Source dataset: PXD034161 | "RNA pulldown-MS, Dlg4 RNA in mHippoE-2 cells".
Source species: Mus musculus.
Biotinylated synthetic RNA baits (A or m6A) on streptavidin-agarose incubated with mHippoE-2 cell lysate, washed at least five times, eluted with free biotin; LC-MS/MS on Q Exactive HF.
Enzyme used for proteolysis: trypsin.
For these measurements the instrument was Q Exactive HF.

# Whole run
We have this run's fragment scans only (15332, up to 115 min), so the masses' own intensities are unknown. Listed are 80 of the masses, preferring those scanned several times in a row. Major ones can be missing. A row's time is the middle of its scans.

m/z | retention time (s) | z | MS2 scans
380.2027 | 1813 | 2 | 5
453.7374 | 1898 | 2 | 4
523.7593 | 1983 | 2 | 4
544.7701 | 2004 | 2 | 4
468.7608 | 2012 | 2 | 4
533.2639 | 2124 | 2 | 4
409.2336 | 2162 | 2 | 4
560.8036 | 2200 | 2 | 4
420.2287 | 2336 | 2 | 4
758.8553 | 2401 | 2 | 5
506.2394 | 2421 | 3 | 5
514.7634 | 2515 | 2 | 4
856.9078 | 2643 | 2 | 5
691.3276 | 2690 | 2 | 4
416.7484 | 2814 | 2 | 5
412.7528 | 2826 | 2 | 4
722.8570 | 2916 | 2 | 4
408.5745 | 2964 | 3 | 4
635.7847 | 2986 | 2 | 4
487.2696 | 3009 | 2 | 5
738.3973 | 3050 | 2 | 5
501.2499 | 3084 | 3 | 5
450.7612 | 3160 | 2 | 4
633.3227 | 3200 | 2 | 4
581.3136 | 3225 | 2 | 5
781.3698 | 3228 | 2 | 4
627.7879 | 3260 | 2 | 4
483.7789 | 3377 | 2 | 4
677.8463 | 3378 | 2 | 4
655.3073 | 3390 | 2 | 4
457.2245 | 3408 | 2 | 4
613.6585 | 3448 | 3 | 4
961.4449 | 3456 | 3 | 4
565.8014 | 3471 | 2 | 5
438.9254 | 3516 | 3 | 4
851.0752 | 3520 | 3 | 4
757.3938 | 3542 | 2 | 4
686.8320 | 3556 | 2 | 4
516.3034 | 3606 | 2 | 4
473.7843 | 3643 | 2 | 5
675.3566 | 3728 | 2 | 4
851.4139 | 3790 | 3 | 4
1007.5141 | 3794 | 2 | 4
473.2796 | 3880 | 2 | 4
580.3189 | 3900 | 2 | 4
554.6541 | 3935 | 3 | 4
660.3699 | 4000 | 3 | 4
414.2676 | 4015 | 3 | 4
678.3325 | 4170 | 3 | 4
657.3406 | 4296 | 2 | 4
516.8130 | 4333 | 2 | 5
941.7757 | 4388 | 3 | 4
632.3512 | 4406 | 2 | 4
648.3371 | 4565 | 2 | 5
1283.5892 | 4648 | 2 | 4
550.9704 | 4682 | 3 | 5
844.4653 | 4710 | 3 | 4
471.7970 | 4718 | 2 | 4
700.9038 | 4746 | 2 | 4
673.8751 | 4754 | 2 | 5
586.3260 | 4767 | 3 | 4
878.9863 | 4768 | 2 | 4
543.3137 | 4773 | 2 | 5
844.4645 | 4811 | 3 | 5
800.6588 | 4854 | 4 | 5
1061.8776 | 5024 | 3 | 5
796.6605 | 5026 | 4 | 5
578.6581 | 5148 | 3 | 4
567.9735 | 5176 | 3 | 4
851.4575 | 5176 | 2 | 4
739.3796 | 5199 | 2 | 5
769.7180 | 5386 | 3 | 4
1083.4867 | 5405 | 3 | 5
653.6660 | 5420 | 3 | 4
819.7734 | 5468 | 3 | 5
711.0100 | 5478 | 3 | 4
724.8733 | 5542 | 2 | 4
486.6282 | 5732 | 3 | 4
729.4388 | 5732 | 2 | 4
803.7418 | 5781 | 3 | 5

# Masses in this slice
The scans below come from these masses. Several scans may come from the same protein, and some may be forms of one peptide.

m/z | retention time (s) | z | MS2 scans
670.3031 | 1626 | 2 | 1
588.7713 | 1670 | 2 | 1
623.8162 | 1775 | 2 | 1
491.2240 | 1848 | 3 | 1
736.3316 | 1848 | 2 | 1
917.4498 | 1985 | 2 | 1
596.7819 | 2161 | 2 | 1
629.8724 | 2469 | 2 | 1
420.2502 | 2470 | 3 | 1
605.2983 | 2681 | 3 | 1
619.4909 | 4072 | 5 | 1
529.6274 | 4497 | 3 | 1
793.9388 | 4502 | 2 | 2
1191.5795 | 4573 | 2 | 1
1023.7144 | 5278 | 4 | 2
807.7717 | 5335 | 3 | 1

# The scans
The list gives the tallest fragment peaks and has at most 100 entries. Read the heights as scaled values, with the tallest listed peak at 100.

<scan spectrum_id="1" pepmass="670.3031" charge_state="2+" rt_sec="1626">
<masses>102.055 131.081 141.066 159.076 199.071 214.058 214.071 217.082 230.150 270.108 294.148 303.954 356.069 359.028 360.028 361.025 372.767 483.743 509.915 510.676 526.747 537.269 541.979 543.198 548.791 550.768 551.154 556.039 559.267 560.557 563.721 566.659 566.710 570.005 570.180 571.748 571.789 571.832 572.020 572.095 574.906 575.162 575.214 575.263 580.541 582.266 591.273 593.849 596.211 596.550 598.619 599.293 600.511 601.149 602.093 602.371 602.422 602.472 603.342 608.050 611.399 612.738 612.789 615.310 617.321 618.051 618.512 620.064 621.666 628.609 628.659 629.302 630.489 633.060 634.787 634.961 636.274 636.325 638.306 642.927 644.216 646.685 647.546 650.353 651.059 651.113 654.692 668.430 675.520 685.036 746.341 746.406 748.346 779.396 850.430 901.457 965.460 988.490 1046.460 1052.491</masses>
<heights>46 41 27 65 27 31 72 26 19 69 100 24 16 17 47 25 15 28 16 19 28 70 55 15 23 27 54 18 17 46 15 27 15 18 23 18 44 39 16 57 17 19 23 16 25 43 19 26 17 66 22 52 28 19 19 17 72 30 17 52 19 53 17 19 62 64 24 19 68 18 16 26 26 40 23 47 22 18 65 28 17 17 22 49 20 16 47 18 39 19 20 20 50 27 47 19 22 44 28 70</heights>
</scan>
Fragment annotation: 102.055: immonium E, 131.081: a2, 141.066: b2-H2O, 159.076: b2, 230.150: y2-CH4SO, 270.108: b3-H2O, 294.148: y2, 526.747: y9++, 537.269: y4, 559.267: y10-CH4SO++, 582.266: y10-H2O++, 591.273: y10++, 634.787: y11++, 638.306: precursor-CH4SO++, 650.353: y5, 779.396: y6, 850.430: y7, 901.457: y8-CH4SO, 965.460: y8, 988.490: y9-CH4SO, 1046.460: b10, 1052.491: y9
Peptide call: ASESDAEIKDM(+15.99)K
Conf.: 0.99
Protein: Cytospin-B (Specc1, Q5SXY1)

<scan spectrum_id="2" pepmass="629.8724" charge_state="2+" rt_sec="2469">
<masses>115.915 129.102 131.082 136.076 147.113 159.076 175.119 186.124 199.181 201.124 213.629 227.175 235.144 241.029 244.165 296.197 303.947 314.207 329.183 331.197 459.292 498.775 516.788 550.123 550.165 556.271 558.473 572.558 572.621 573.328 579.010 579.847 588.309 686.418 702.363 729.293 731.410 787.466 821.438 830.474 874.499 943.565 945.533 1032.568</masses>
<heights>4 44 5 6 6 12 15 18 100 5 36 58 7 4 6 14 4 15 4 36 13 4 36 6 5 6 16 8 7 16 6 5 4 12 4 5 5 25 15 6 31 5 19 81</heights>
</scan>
Fragment annotation: 129.102: y1-H2O, 131.082: int. SA-CO, 147.113: y1, 159.076: int. SA, 199.181: a2, 201.124: int. LS, 227.175: b2, 296.197: b3-H2O, 314.207: b3, 329.183: int. TGGL, 331.197: y3, 459.292: y4, 516.788: y11++, 573.328: b6, 686.418: y7, 787.466: y8, 874.499: y9, 945.533: y10, 1032.568: y11
Peptide call: LLSASTGGLKPSK
Conf.: 0.99
Protein: Cytospin-B (Specc1, Q5SXY1)

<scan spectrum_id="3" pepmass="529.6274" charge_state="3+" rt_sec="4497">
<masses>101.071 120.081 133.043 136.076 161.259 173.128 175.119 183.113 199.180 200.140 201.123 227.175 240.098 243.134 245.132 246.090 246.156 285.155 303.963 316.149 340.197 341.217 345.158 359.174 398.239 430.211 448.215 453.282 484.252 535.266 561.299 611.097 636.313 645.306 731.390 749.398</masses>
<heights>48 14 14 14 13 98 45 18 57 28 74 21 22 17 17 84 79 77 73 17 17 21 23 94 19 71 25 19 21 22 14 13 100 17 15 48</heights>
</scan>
Fragment annotation: 101.071: immonium Q, 133.043: immonium C(cam), 175.119: y1, 199.180: a2, 227.175: b2, 341.217: b3, 484.252: int. NIQQ, 535.266: y4, 636.313: y5, 731.390: y6-H2O, 749.398: y6
Peptide call: LLNIQQQLTC(+57.02)SLR
Conf.: 0.99
Protein: Cytospin-B (Specc1, Q5SXY1)

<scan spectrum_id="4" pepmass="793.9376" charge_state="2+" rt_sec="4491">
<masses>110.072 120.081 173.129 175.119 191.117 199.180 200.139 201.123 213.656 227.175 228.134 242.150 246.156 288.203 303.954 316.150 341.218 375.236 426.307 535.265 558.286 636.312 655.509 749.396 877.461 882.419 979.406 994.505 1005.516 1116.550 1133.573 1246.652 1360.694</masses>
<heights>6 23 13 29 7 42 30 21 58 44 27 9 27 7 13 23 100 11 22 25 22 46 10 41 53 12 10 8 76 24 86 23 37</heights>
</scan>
The same neutral mass as scan 3, in a different charge state and at about the same time. The peaks in common include scan 3's b2, b3, y1, y4, y5 and y6.
Fragment annotation: 173.129: int. SL-CO, 175.119: y1, 199.180: a2, 200.139: int. LN-CO, 201.123: int. SL, 227.175: b2, 228.134: int. LN, 242.150: int. IQ, 288.203: y2, 341.218: b3, 375.236: y3, 535.265: y4, 558.286: y9-H2O++, 636.312: y5, 749.396: y6, 877.461: y7, 1005.516: y8, 1116.550: y9-NH3, 1133.573: y9, 1246.652: y10, 1360.694: y11
Peptide call: LLNIQQQLTC(+57.02)SLR
Conf.: 0.99
Protein: Cytospin-B (Specc1, Q5SXY1)

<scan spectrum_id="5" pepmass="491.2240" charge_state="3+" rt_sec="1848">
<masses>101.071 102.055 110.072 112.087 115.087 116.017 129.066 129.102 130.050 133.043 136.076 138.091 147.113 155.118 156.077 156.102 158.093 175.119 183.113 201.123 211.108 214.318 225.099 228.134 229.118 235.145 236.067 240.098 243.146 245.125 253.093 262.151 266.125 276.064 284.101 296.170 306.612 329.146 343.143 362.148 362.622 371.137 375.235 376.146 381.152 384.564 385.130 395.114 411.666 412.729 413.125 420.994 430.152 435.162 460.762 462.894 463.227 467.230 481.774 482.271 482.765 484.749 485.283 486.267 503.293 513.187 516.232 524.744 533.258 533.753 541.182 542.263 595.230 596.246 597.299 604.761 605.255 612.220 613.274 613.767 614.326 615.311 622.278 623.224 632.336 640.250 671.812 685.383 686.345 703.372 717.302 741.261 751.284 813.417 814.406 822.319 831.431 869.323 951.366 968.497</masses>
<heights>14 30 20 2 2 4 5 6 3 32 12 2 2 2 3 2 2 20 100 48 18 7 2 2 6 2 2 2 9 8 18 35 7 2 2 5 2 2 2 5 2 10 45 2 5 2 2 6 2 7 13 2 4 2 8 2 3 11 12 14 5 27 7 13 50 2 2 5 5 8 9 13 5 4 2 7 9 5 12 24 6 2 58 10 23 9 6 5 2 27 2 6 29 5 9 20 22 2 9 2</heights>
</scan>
Fragment annotation: 101.071: immonium Q, 102.055: a1, 110.072: immonium H, 112.087: immonium R-NH3, 133.043: immonium C(cam), 158.093: y1-NH3, 175.119: y1, 201.123: a2, 211.108: b2-H2O, 225.099: int. DH-CO, 229.118: b2, 243.146: y4-H2O++, 245.125: y2-NH3, 253.093: int. DH, 262.151: y2, 266.125: int. HQ, 276.064: int. C(+57.02)D, 329.146: int. QAE, 371.137: b3-H2O, 375.235: y3, 376.146: b6-H2O++, 381.152: int. DHQ, 411.666: b7-H2O++, 413.125: int. C(+57.02)DH, 484.749: y8++, 485.283: y4-H2O, 486.267: y4-NH3, 503.293: y4, 533.258: y9-H2O++, 533.753: y9-NH3++, 541.182: int. C(+57.02)DHQ, 542.263: y9++, 613.274: y10-H2O++, 613.767: y10-NH3++, 614.326: y5-H2O, 615.311: y5-NH3, 622.278: y10++, 623.224: b5-H2O, 632.336: y5, 671.812: y11++, 686.345: y6-NH3, 703.372: y6, 751.284: b6-H2O, 813.417: y7-H2O, 814.406: y7-NH3, 822.319: b7-H2O, 831.431: y7, 951.366: b8-H2O, 968.497: y8
Peptide call: EVC(+57.02)DHQAEQLSR
Conf.: 0.99
Protein: Cytospin-B (Specc1, Q5SXY1)

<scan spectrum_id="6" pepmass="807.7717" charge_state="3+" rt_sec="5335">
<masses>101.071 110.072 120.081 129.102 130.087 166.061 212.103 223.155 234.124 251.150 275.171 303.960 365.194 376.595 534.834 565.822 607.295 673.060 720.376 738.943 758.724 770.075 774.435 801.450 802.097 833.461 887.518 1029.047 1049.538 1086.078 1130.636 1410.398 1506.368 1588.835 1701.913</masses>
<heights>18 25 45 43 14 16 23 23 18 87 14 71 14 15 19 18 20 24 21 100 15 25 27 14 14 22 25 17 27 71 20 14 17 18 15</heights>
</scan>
Fragment annotation: 101.071: immonium Q, 110.072: immonium H, 129.102: y1-H2O, 130.087: y1-NH3, 223.155: a2, 251.150: b2, 275.171: y2, 365.194: b3, 565.822: y10++, 607.295: b5, 720.376: b6, 770.075: y20+++, 774.435: y6, 802.097: precursor-NH3+++, 833.461: b7, 887.518: y7, 1029.047: y18++, 1049.538: b9, 1086.078: y19++, 1130.636: y10, 1588.835: y14, 1701.913: y15
Peptide call: LHNNQLISELEGSVIKLEEQK
Conf.: 0.99
Protein: Cytospin-B (Specc1, Q5SXY1)

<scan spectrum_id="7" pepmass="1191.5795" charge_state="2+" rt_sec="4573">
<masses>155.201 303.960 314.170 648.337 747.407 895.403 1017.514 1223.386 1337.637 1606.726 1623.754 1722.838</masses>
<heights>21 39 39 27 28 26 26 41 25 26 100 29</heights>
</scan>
Fragment annotation: 314.170: b3, 648.337: y5, 747.407: y6, 1337.637: y11, 1606.726: y14-NH3, 1623.754: y14, 1722.838: y15
Peptide call: AIEASSTVGQTAENFEVQEMLK
Conf.: 0.90
Protein: Cytospin-B (Specc1, Q5SXY1)

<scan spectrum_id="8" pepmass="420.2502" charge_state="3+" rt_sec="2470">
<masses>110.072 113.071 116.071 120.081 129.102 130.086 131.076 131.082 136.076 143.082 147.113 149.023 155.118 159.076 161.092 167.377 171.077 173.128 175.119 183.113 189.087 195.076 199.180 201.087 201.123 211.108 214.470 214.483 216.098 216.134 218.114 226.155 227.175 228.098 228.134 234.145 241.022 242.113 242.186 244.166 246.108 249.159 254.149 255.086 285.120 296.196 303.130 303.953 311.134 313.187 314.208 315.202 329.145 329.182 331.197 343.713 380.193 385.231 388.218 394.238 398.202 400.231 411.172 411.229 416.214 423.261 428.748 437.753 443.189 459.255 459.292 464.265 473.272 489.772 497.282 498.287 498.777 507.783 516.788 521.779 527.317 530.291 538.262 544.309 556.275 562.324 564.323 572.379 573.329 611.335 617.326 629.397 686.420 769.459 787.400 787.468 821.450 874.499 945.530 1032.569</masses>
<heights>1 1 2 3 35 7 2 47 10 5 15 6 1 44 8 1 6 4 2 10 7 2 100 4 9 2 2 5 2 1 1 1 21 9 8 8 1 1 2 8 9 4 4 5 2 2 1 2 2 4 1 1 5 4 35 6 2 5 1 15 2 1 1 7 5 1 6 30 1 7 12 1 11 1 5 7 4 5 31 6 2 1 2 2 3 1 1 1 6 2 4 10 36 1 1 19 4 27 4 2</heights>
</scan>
The same neutral mass as scan 2, in a different charge state and at about the same time. Recurring here: scan 2's y3, y4, y7, y8, y9, y10, y11 and y11++.
Fragment annotation: 129.102: y1-H2O, 130.086: y1-NH3, 131.082: int. SA-CO, 147.113: y1, 159.076: int. SA, 161.092: int. ST-CO, 171.077: int. ST-H2O, 173.128: int. LS-CO, 183.113: int. LS-H2O, 189.087: int. ST, 199.180: a2, 201.123: int. LS, 216.098: int. TGG, 216.134: y2-H2O, 226.155: int. KP, 227.175: b2, 228.098: int. SAS-H2O, 228.134: int. GGL, 234.145: y2, 242.186: int. LK, 246.108: int. SAS, 296.196: b3-H2O, 303.130: int. STGG, 313.187: y3-H2O, 314.208: b3, 315.202: y6++, 329.182: int. TGGL, 331.197: y3, 343.713: y7++, 385.231: y8-H2O++, 394.238: y8++, 428.748: y9-H2O++, 437.753: y9++, 459.292: y4, 464.265: y10-H2O++, 473.272: y10++, 507.783: y11-H2O++, 516.788: y11++, 564.323: y12-H2O++, 572.379: y5, 573.329: b6, 629.397: y6, 686.420: y7, 769.459: y8-H2O, 787.468: y8, 874.499: y9, 945.530: y10, 1032.569: y11
Peptide call: LLSASTGGLKPSK
Conf.: 0.99
Protein: Cytospin-B (Specc1, Q5SXY1)

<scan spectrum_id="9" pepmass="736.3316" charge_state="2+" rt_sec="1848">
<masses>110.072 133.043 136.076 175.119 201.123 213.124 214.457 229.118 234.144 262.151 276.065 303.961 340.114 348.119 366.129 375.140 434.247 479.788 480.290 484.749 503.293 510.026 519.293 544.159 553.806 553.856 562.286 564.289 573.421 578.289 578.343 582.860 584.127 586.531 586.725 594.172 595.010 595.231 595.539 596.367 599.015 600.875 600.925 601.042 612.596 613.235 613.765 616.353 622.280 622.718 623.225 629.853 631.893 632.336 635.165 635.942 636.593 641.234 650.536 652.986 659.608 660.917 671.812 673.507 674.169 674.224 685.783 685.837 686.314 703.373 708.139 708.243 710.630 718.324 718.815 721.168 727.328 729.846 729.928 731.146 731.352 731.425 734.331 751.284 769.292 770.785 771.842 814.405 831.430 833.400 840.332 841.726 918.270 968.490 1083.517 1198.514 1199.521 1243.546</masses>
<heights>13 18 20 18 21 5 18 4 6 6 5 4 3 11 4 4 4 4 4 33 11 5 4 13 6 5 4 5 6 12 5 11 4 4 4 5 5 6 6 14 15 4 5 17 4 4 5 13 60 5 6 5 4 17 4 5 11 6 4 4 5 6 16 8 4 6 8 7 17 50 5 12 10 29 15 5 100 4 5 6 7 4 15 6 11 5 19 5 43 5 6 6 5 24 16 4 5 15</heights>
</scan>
Same neutral mass as scan 5, at another charge and at about the same time. The peaks in common include scan 5's y4, y5, y6, y7, y8, y8++, y10++ and y11++.
Fragment annotation: 110.072: immonium H, 133.043: immonium C(cam), 175.119: y1, 201.123: a2, 229.118: b2, 262.151: y2, 276.065: int. C(+57.02)D, 484.749: y8++, 503.293: y4, 613.765: y10-NH3++, 622.280: y10++, 623.225: b5-H2O, 632.336: y5, 641.234: b5, 671.812: y11++, 703.373: y6, 727.328: precursor-H2O++, 751.284: b6-H2O, 769.292: b6, 814.405: y7-NH3, 831.430: y7, 840.332: b7, 968.490: y8, 1083.517: y9, 1243.546: y10
Peptide call: EVC(+57.02)DHQAEQLSR
Conf.: 0.99
Protein: Cytospin-B (Specc1, Q5SXY1)

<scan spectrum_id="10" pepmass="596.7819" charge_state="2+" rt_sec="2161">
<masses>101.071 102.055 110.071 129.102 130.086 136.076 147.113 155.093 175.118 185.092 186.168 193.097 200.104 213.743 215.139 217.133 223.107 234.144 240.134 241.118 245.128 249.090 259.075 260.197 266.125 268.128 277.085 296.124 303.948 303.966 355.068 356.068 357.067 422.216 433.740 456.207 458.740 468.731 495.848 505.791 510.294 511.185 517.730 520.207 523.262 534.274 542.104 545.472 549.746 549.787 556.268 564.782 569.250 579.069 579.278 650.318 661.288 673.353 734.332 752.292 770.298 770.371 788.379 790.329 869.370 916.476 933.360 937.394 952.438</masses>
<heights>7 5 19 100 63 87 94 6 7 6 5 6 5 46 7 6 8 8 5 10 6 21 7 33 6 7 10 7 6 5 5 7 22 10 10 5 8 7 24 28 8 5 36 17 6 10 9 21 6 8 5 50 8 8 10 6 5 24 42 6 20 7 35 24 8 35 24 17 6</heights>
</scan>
Fragment annotation: 102.055: immonium E, 129.102: y1-H2O, 130.086: y1-NH3, 136.076: immonium Y, 147.113: y1, 249.090: a2, 259.075: b2-H2O, 260.197: y2, 277.085: b2, 456.207: b4-CH4SO, 458.740: y7++, 510.294: y4, 520.207: b4, 523.262: y8++, 564.782: precursor-CH4SO++, 673.353: y5, 752.292: b6-H2O, 770.298: b6, 770.371: y6-H2O, 788.379: y6, 869.370: b7-CH4SO, 916.476: y7, 933.360: b7
Peptide call: M(+15.99)EKDYSYLK
Conf.: 0.99
Protein: Cytospin-B (Specc1, Q5SXY1)

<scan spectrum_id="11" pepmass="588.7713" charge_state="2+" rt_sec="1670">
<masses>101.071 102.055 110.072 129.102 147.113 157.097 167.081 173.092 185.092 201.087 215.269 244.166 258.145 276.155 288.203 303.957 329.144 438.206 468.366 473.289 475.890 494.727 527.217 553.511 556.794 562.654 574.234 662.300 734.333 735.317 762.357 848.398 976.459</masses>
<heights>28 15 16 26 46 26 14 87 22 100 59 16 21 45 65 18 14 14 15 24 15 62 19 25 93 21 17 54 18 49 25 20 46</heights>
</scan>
Fragment annotation: 101.071: immonium Q, 102.055: immonium E, 129.102: y1-H2O, 147.113: y1, 173.092: a2, 201.087: b2, 258.145: y2-H2O, 276.155: y2, 329.144: b3, 735.317: y6, 848.398: y7, 976.459: y8
Peptide call: AEQLSQEN(+0.98)EK
Conf.: 0.95
Protein: Cytospin-B (Specc1, Q5SXY1)

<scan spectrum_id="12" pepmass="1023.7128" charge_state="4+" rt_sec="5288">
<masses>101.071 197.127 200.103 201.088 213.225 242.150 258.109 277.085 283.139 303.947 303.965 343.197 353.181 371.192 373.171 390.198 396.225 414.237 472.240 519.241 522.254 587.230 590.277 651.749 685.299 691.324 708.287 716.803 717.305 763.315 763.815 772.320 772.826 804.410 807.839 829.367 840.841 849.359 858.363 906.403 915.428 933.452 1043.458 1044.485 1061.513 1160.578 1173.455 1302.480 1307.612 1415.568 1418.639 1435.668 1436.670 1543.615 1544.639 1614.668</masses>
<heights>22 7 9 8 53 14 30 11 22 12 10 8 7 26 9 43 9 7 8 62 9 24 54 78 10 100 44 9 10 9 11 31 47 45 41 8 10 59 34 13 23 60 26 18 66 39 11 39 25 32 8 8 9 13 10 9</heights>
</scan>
Fragment annotation: 101.071: immonium Q, 200.103: int. QA, 201.088: int. AE, 242.150: int. LQ, 258.109: int. QE, 277.085: b2, 343.197: int. TLQ, 353.181: int. ELQ-H2O, 371.192: int. ELQ, 373.171: y3-NH3, 390.198: y3, 414.237: int. LQAT, 472.240: int. TLQE, 519.241: y4, 522.254: y9-H2O++, 587.230: b10++, 590.277: y5, 651.749: b11++, 691.324: y6, 708.287: b12++, 763.315: b13-H2O++, 763.815: b13-H2O++ iso1, 772.320: b13++, 772.826: b13++ iso1, 804.410: y7, 807.839: b14++, 849.359: b15-H2O++, 858.363: b15++, 933.452: y8, 1043.458: b18++, 1044.485: y9-NH3, 1061.513: y9, 1160.578: y10, 1173.455: b10, 1302.480: b11, 1307.612: y11, 1415.568: b12, 1418.639: y12-NH3, 1435.668: y12, 1436.670: y12 iso1, 1614.668: b14
Peptide call: M(+15.99)EENQHSTAEELQATLQELSDQQQM(+15.99)VQELTAENEK
Conf.: 0.99
Protein: Cytospin-B (Specc1, Q5SXY1)

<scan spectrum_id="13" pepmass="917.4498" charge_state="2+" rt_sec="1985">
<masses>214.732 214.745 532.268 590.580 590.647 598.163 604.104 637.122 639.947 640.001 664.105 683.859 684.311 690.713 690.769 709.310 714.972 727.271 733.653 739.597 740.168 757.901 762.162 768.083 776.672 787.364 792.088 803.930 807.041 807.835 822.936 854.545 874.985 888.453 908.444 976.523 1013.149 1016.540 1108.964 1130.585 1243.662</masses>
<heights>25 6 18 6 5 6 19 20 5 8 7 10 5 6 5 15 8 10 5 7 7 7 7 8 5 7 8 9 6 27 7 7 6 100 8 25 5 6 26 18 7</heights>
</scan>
Fragment annotation: 888.453: y10, 908.444: precursor-H2O++, 1016.540: y11, 1130.585: y12, 1243.662: y13
Peptide call: ASSEDTLNKPGSASSGVAR
Conf.: 0.60
Competing matches: anything else - 0.40
Protein: Cytospin-B (Specc1, Q5SXY1), if the peptide is right

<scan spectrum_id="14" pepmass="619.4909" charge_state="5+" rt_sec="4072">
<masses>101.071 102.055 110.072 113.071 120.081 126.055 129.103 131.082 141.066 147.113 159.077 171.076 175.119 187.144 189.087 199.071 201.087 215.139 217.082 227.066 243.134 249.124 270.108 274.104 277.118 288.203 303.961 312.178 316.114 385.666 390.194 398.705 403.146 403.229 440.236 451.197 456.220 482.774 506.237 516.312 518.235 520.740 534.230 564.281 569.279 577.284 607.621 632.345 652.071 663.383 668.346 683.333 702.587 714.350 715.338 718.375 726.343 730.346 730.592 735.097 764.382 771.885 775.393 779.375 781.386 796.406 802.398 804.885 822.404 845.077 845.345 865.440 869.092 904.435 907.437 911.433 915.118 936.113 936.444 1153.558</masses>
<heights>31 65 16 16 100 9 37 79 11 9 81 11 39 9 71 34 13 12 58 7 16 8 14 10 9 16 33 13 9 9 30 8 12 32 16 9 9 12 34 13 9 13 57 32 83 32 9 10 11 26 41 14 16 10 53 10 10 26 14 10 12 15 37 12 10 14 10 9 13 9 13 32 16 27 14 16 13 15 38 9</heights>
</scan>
Fragment annotation: 101.071: immonium Q, 102.055: immonium E, 110.072: immonium H, 120.081: immonium F, 131.082: a2, 141.066: b2-H2O, 159.077: b2, 175.119: y1, 187.144: int. TI-CO, 189.087: int. SE-CO, 199.071: int. SE-H2O, 201.087: int. AE, 215.139: int. TI, 217.082: int. SE, 243.134: int. EI, 249.124: int. FE-CO, 270.108: b3-H2O, 274.104: int. SDA, 277.118: int. FE, 312.178: y2, 316.114: int. DAE, 390.194: y6-NH3++, 398.705: y6++, 403.146: int. ESDA, 440.236: y3, 456.220: y7++, 520.740: y8++, 569.279: y4, 577.284: y9++, 668.346: y5, 683.333: y16+++, 715.338: y11++, 771.885: y12++, 779.375: y6-NH3, 796.406: y6, 822.404: y13++, 845.077: y20+++, 911.433: y7, 936.113: y23+++, 936.444: y23+++ iso1, 1153.558: y9
Peptide call: ASESDAEIKDM(+15.99)KETIFELEDQVEQHR
Conf.: 0.99
Protein: Cytospin-B (Specc1, Q5SXY1)

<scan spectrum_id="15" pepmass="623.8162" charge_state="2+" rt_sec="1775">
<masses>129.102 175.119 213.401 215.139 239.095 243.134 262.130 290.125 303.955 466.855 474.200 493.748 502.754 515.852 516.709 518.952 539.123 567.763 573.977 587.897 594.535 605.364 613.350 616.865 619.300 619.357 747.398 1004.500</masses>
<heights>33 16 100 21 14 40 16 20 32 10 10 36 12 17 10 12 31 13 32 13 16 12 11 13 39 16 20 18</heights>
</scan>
Fragment annotation: 175.119: y1, 215.139: a2, 243.134: b2, 493.748: y8-H2O++, 502.754: y8++, 619.300: y5, 747.398: y6, 1004.500: y8
Peptide call: LEEQKSDLER
Conf.: 0.90
Protein: Cytospin-B (Specc1, Q5SXY1)

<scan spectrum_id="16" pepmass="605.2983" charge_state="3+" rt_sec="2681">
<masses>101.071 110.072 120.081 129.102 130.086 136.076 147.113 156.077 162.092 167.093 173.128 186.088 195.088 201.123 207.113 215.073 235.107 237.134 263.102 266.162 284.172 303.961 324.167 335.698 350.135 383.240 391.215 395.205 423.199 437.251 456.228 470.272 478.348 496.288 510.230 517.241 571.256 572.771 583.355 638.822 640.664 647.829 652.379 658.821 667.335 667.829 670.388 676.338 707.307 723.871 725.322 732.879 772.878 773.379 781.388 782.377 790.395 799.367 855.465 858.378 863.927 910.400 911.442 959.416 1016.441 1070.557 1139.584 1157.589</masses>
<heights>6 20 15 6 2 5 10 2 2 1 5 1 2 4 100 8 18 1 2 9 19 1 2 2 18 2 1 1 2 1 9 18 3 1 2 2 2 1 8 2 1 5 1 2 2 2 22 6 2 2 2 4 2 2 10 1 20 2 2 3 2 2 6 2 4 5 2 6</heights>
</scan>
Fragment annotation: 101.071: immonium Q, 110.072: immonium H, 120.081: immonium F, 129.102: y1-H2O, 130.086: y1-NH3, 147.113: y1, 167.093: int. GH-CO, 173.128: int. SI-CO, 186.088: int. GQ, 195.088: int. GH, 201.123: int. SI, 207.113: a2, 235.107: b2, 237.134: int. VH, 263.102: int. FD, 266.162: y2-H2O, 284.172: y2, 324.167: int. SVH, 335.698: y6++, 350.135: b3, 383.240: y3, 391.215: y7-NH3++, 395.205: int. LGHS, 423.199: int. DLGH, 437.251: int. ISVH, 470.272: y4, 583.355: y5, 638.822: y13-H2O++, 647.829: y13++, 652.379: y6-H2O, 667.335: y14-H2O++, 667.829: y14-NH3++, 670.388: y6, 676.338: y14++, 723.871: y15-H2O++, 732.879: y15++, 781.388: y16-H2O++, 790.395: y16++, 855.465: y8, 858.378: b9, 863.927: y17++, 959.416: b10, 1016.441: b11, 1070.557: y11, 1139.584: y12-H2O, 1157.589: y12
Peptide call: SFDLGHSGGTGQSISVHK
Conf.: 0.99
Protein: Cytospin-B (Specc1, Q5SXY1)

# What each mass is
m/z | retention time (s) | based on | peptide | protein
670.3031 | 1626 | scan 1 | ASESDAEIKDM(+15.99)K | Specc1
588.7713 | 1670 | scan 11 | AEQLSQEN(+0.98)EK | Specc1
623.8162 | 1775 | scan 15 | LEEQKSDLER | Specc1
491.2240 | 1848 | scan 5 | EVC(+57.02)DHQAEQLSR | Specc1
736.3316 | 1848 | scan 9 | EVC(+57.02)DHQAEQLSR | Specc1
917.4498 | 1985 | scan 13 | ASSEDTLNKPGSASSGVAR (uncertain) | Specc1, if the peptide is right
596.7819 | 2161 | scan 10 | M(+15.99)EKDYSYLK | Specc1
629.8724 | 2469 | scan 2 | LLSASTGGLKPSK | Specc1
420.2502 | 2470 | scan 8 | LLSASTGGLKPSK | Specc1
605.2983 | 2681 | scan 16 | SFDLGHSGGTGQSISVHK | Specc1
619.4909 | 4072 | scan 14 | ASESDAEIKDM(+15.99)KETIFELEDQVEQHR | Specc1
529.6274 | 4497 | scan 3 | LLNIQQQLTC(+57.02)SLR | Specc1
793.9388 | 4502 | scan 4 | LLNIQQQLTC(+57.02)SLR | Specc1
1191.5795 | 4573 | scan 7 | AIEASSTVGQTAENFEVQEMLK | Specc1
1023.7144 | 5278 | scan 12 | M(+15.99)EENQHSTAEELQATLQELSDQQQM(+15.99)VQELTAENEK | Specc1
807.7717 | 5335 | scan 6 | LHNNQLISELEGSVIKLEEQK | Specc1

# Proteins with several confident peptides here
- Scans 1, 2, 3, 4, 5, 6, 7, 8, 9, 10, 11, 12, 14, 15 and 16: 12 peptides of Cytospin-B (Specc1, Q5SXY1). These scans cover residues 379-413, 432-441, 483-495, 564-585, 622-642, 651-676, 680-705, 826-843 and 931-943 of its 1067 residues. Scan 13 may belong here too.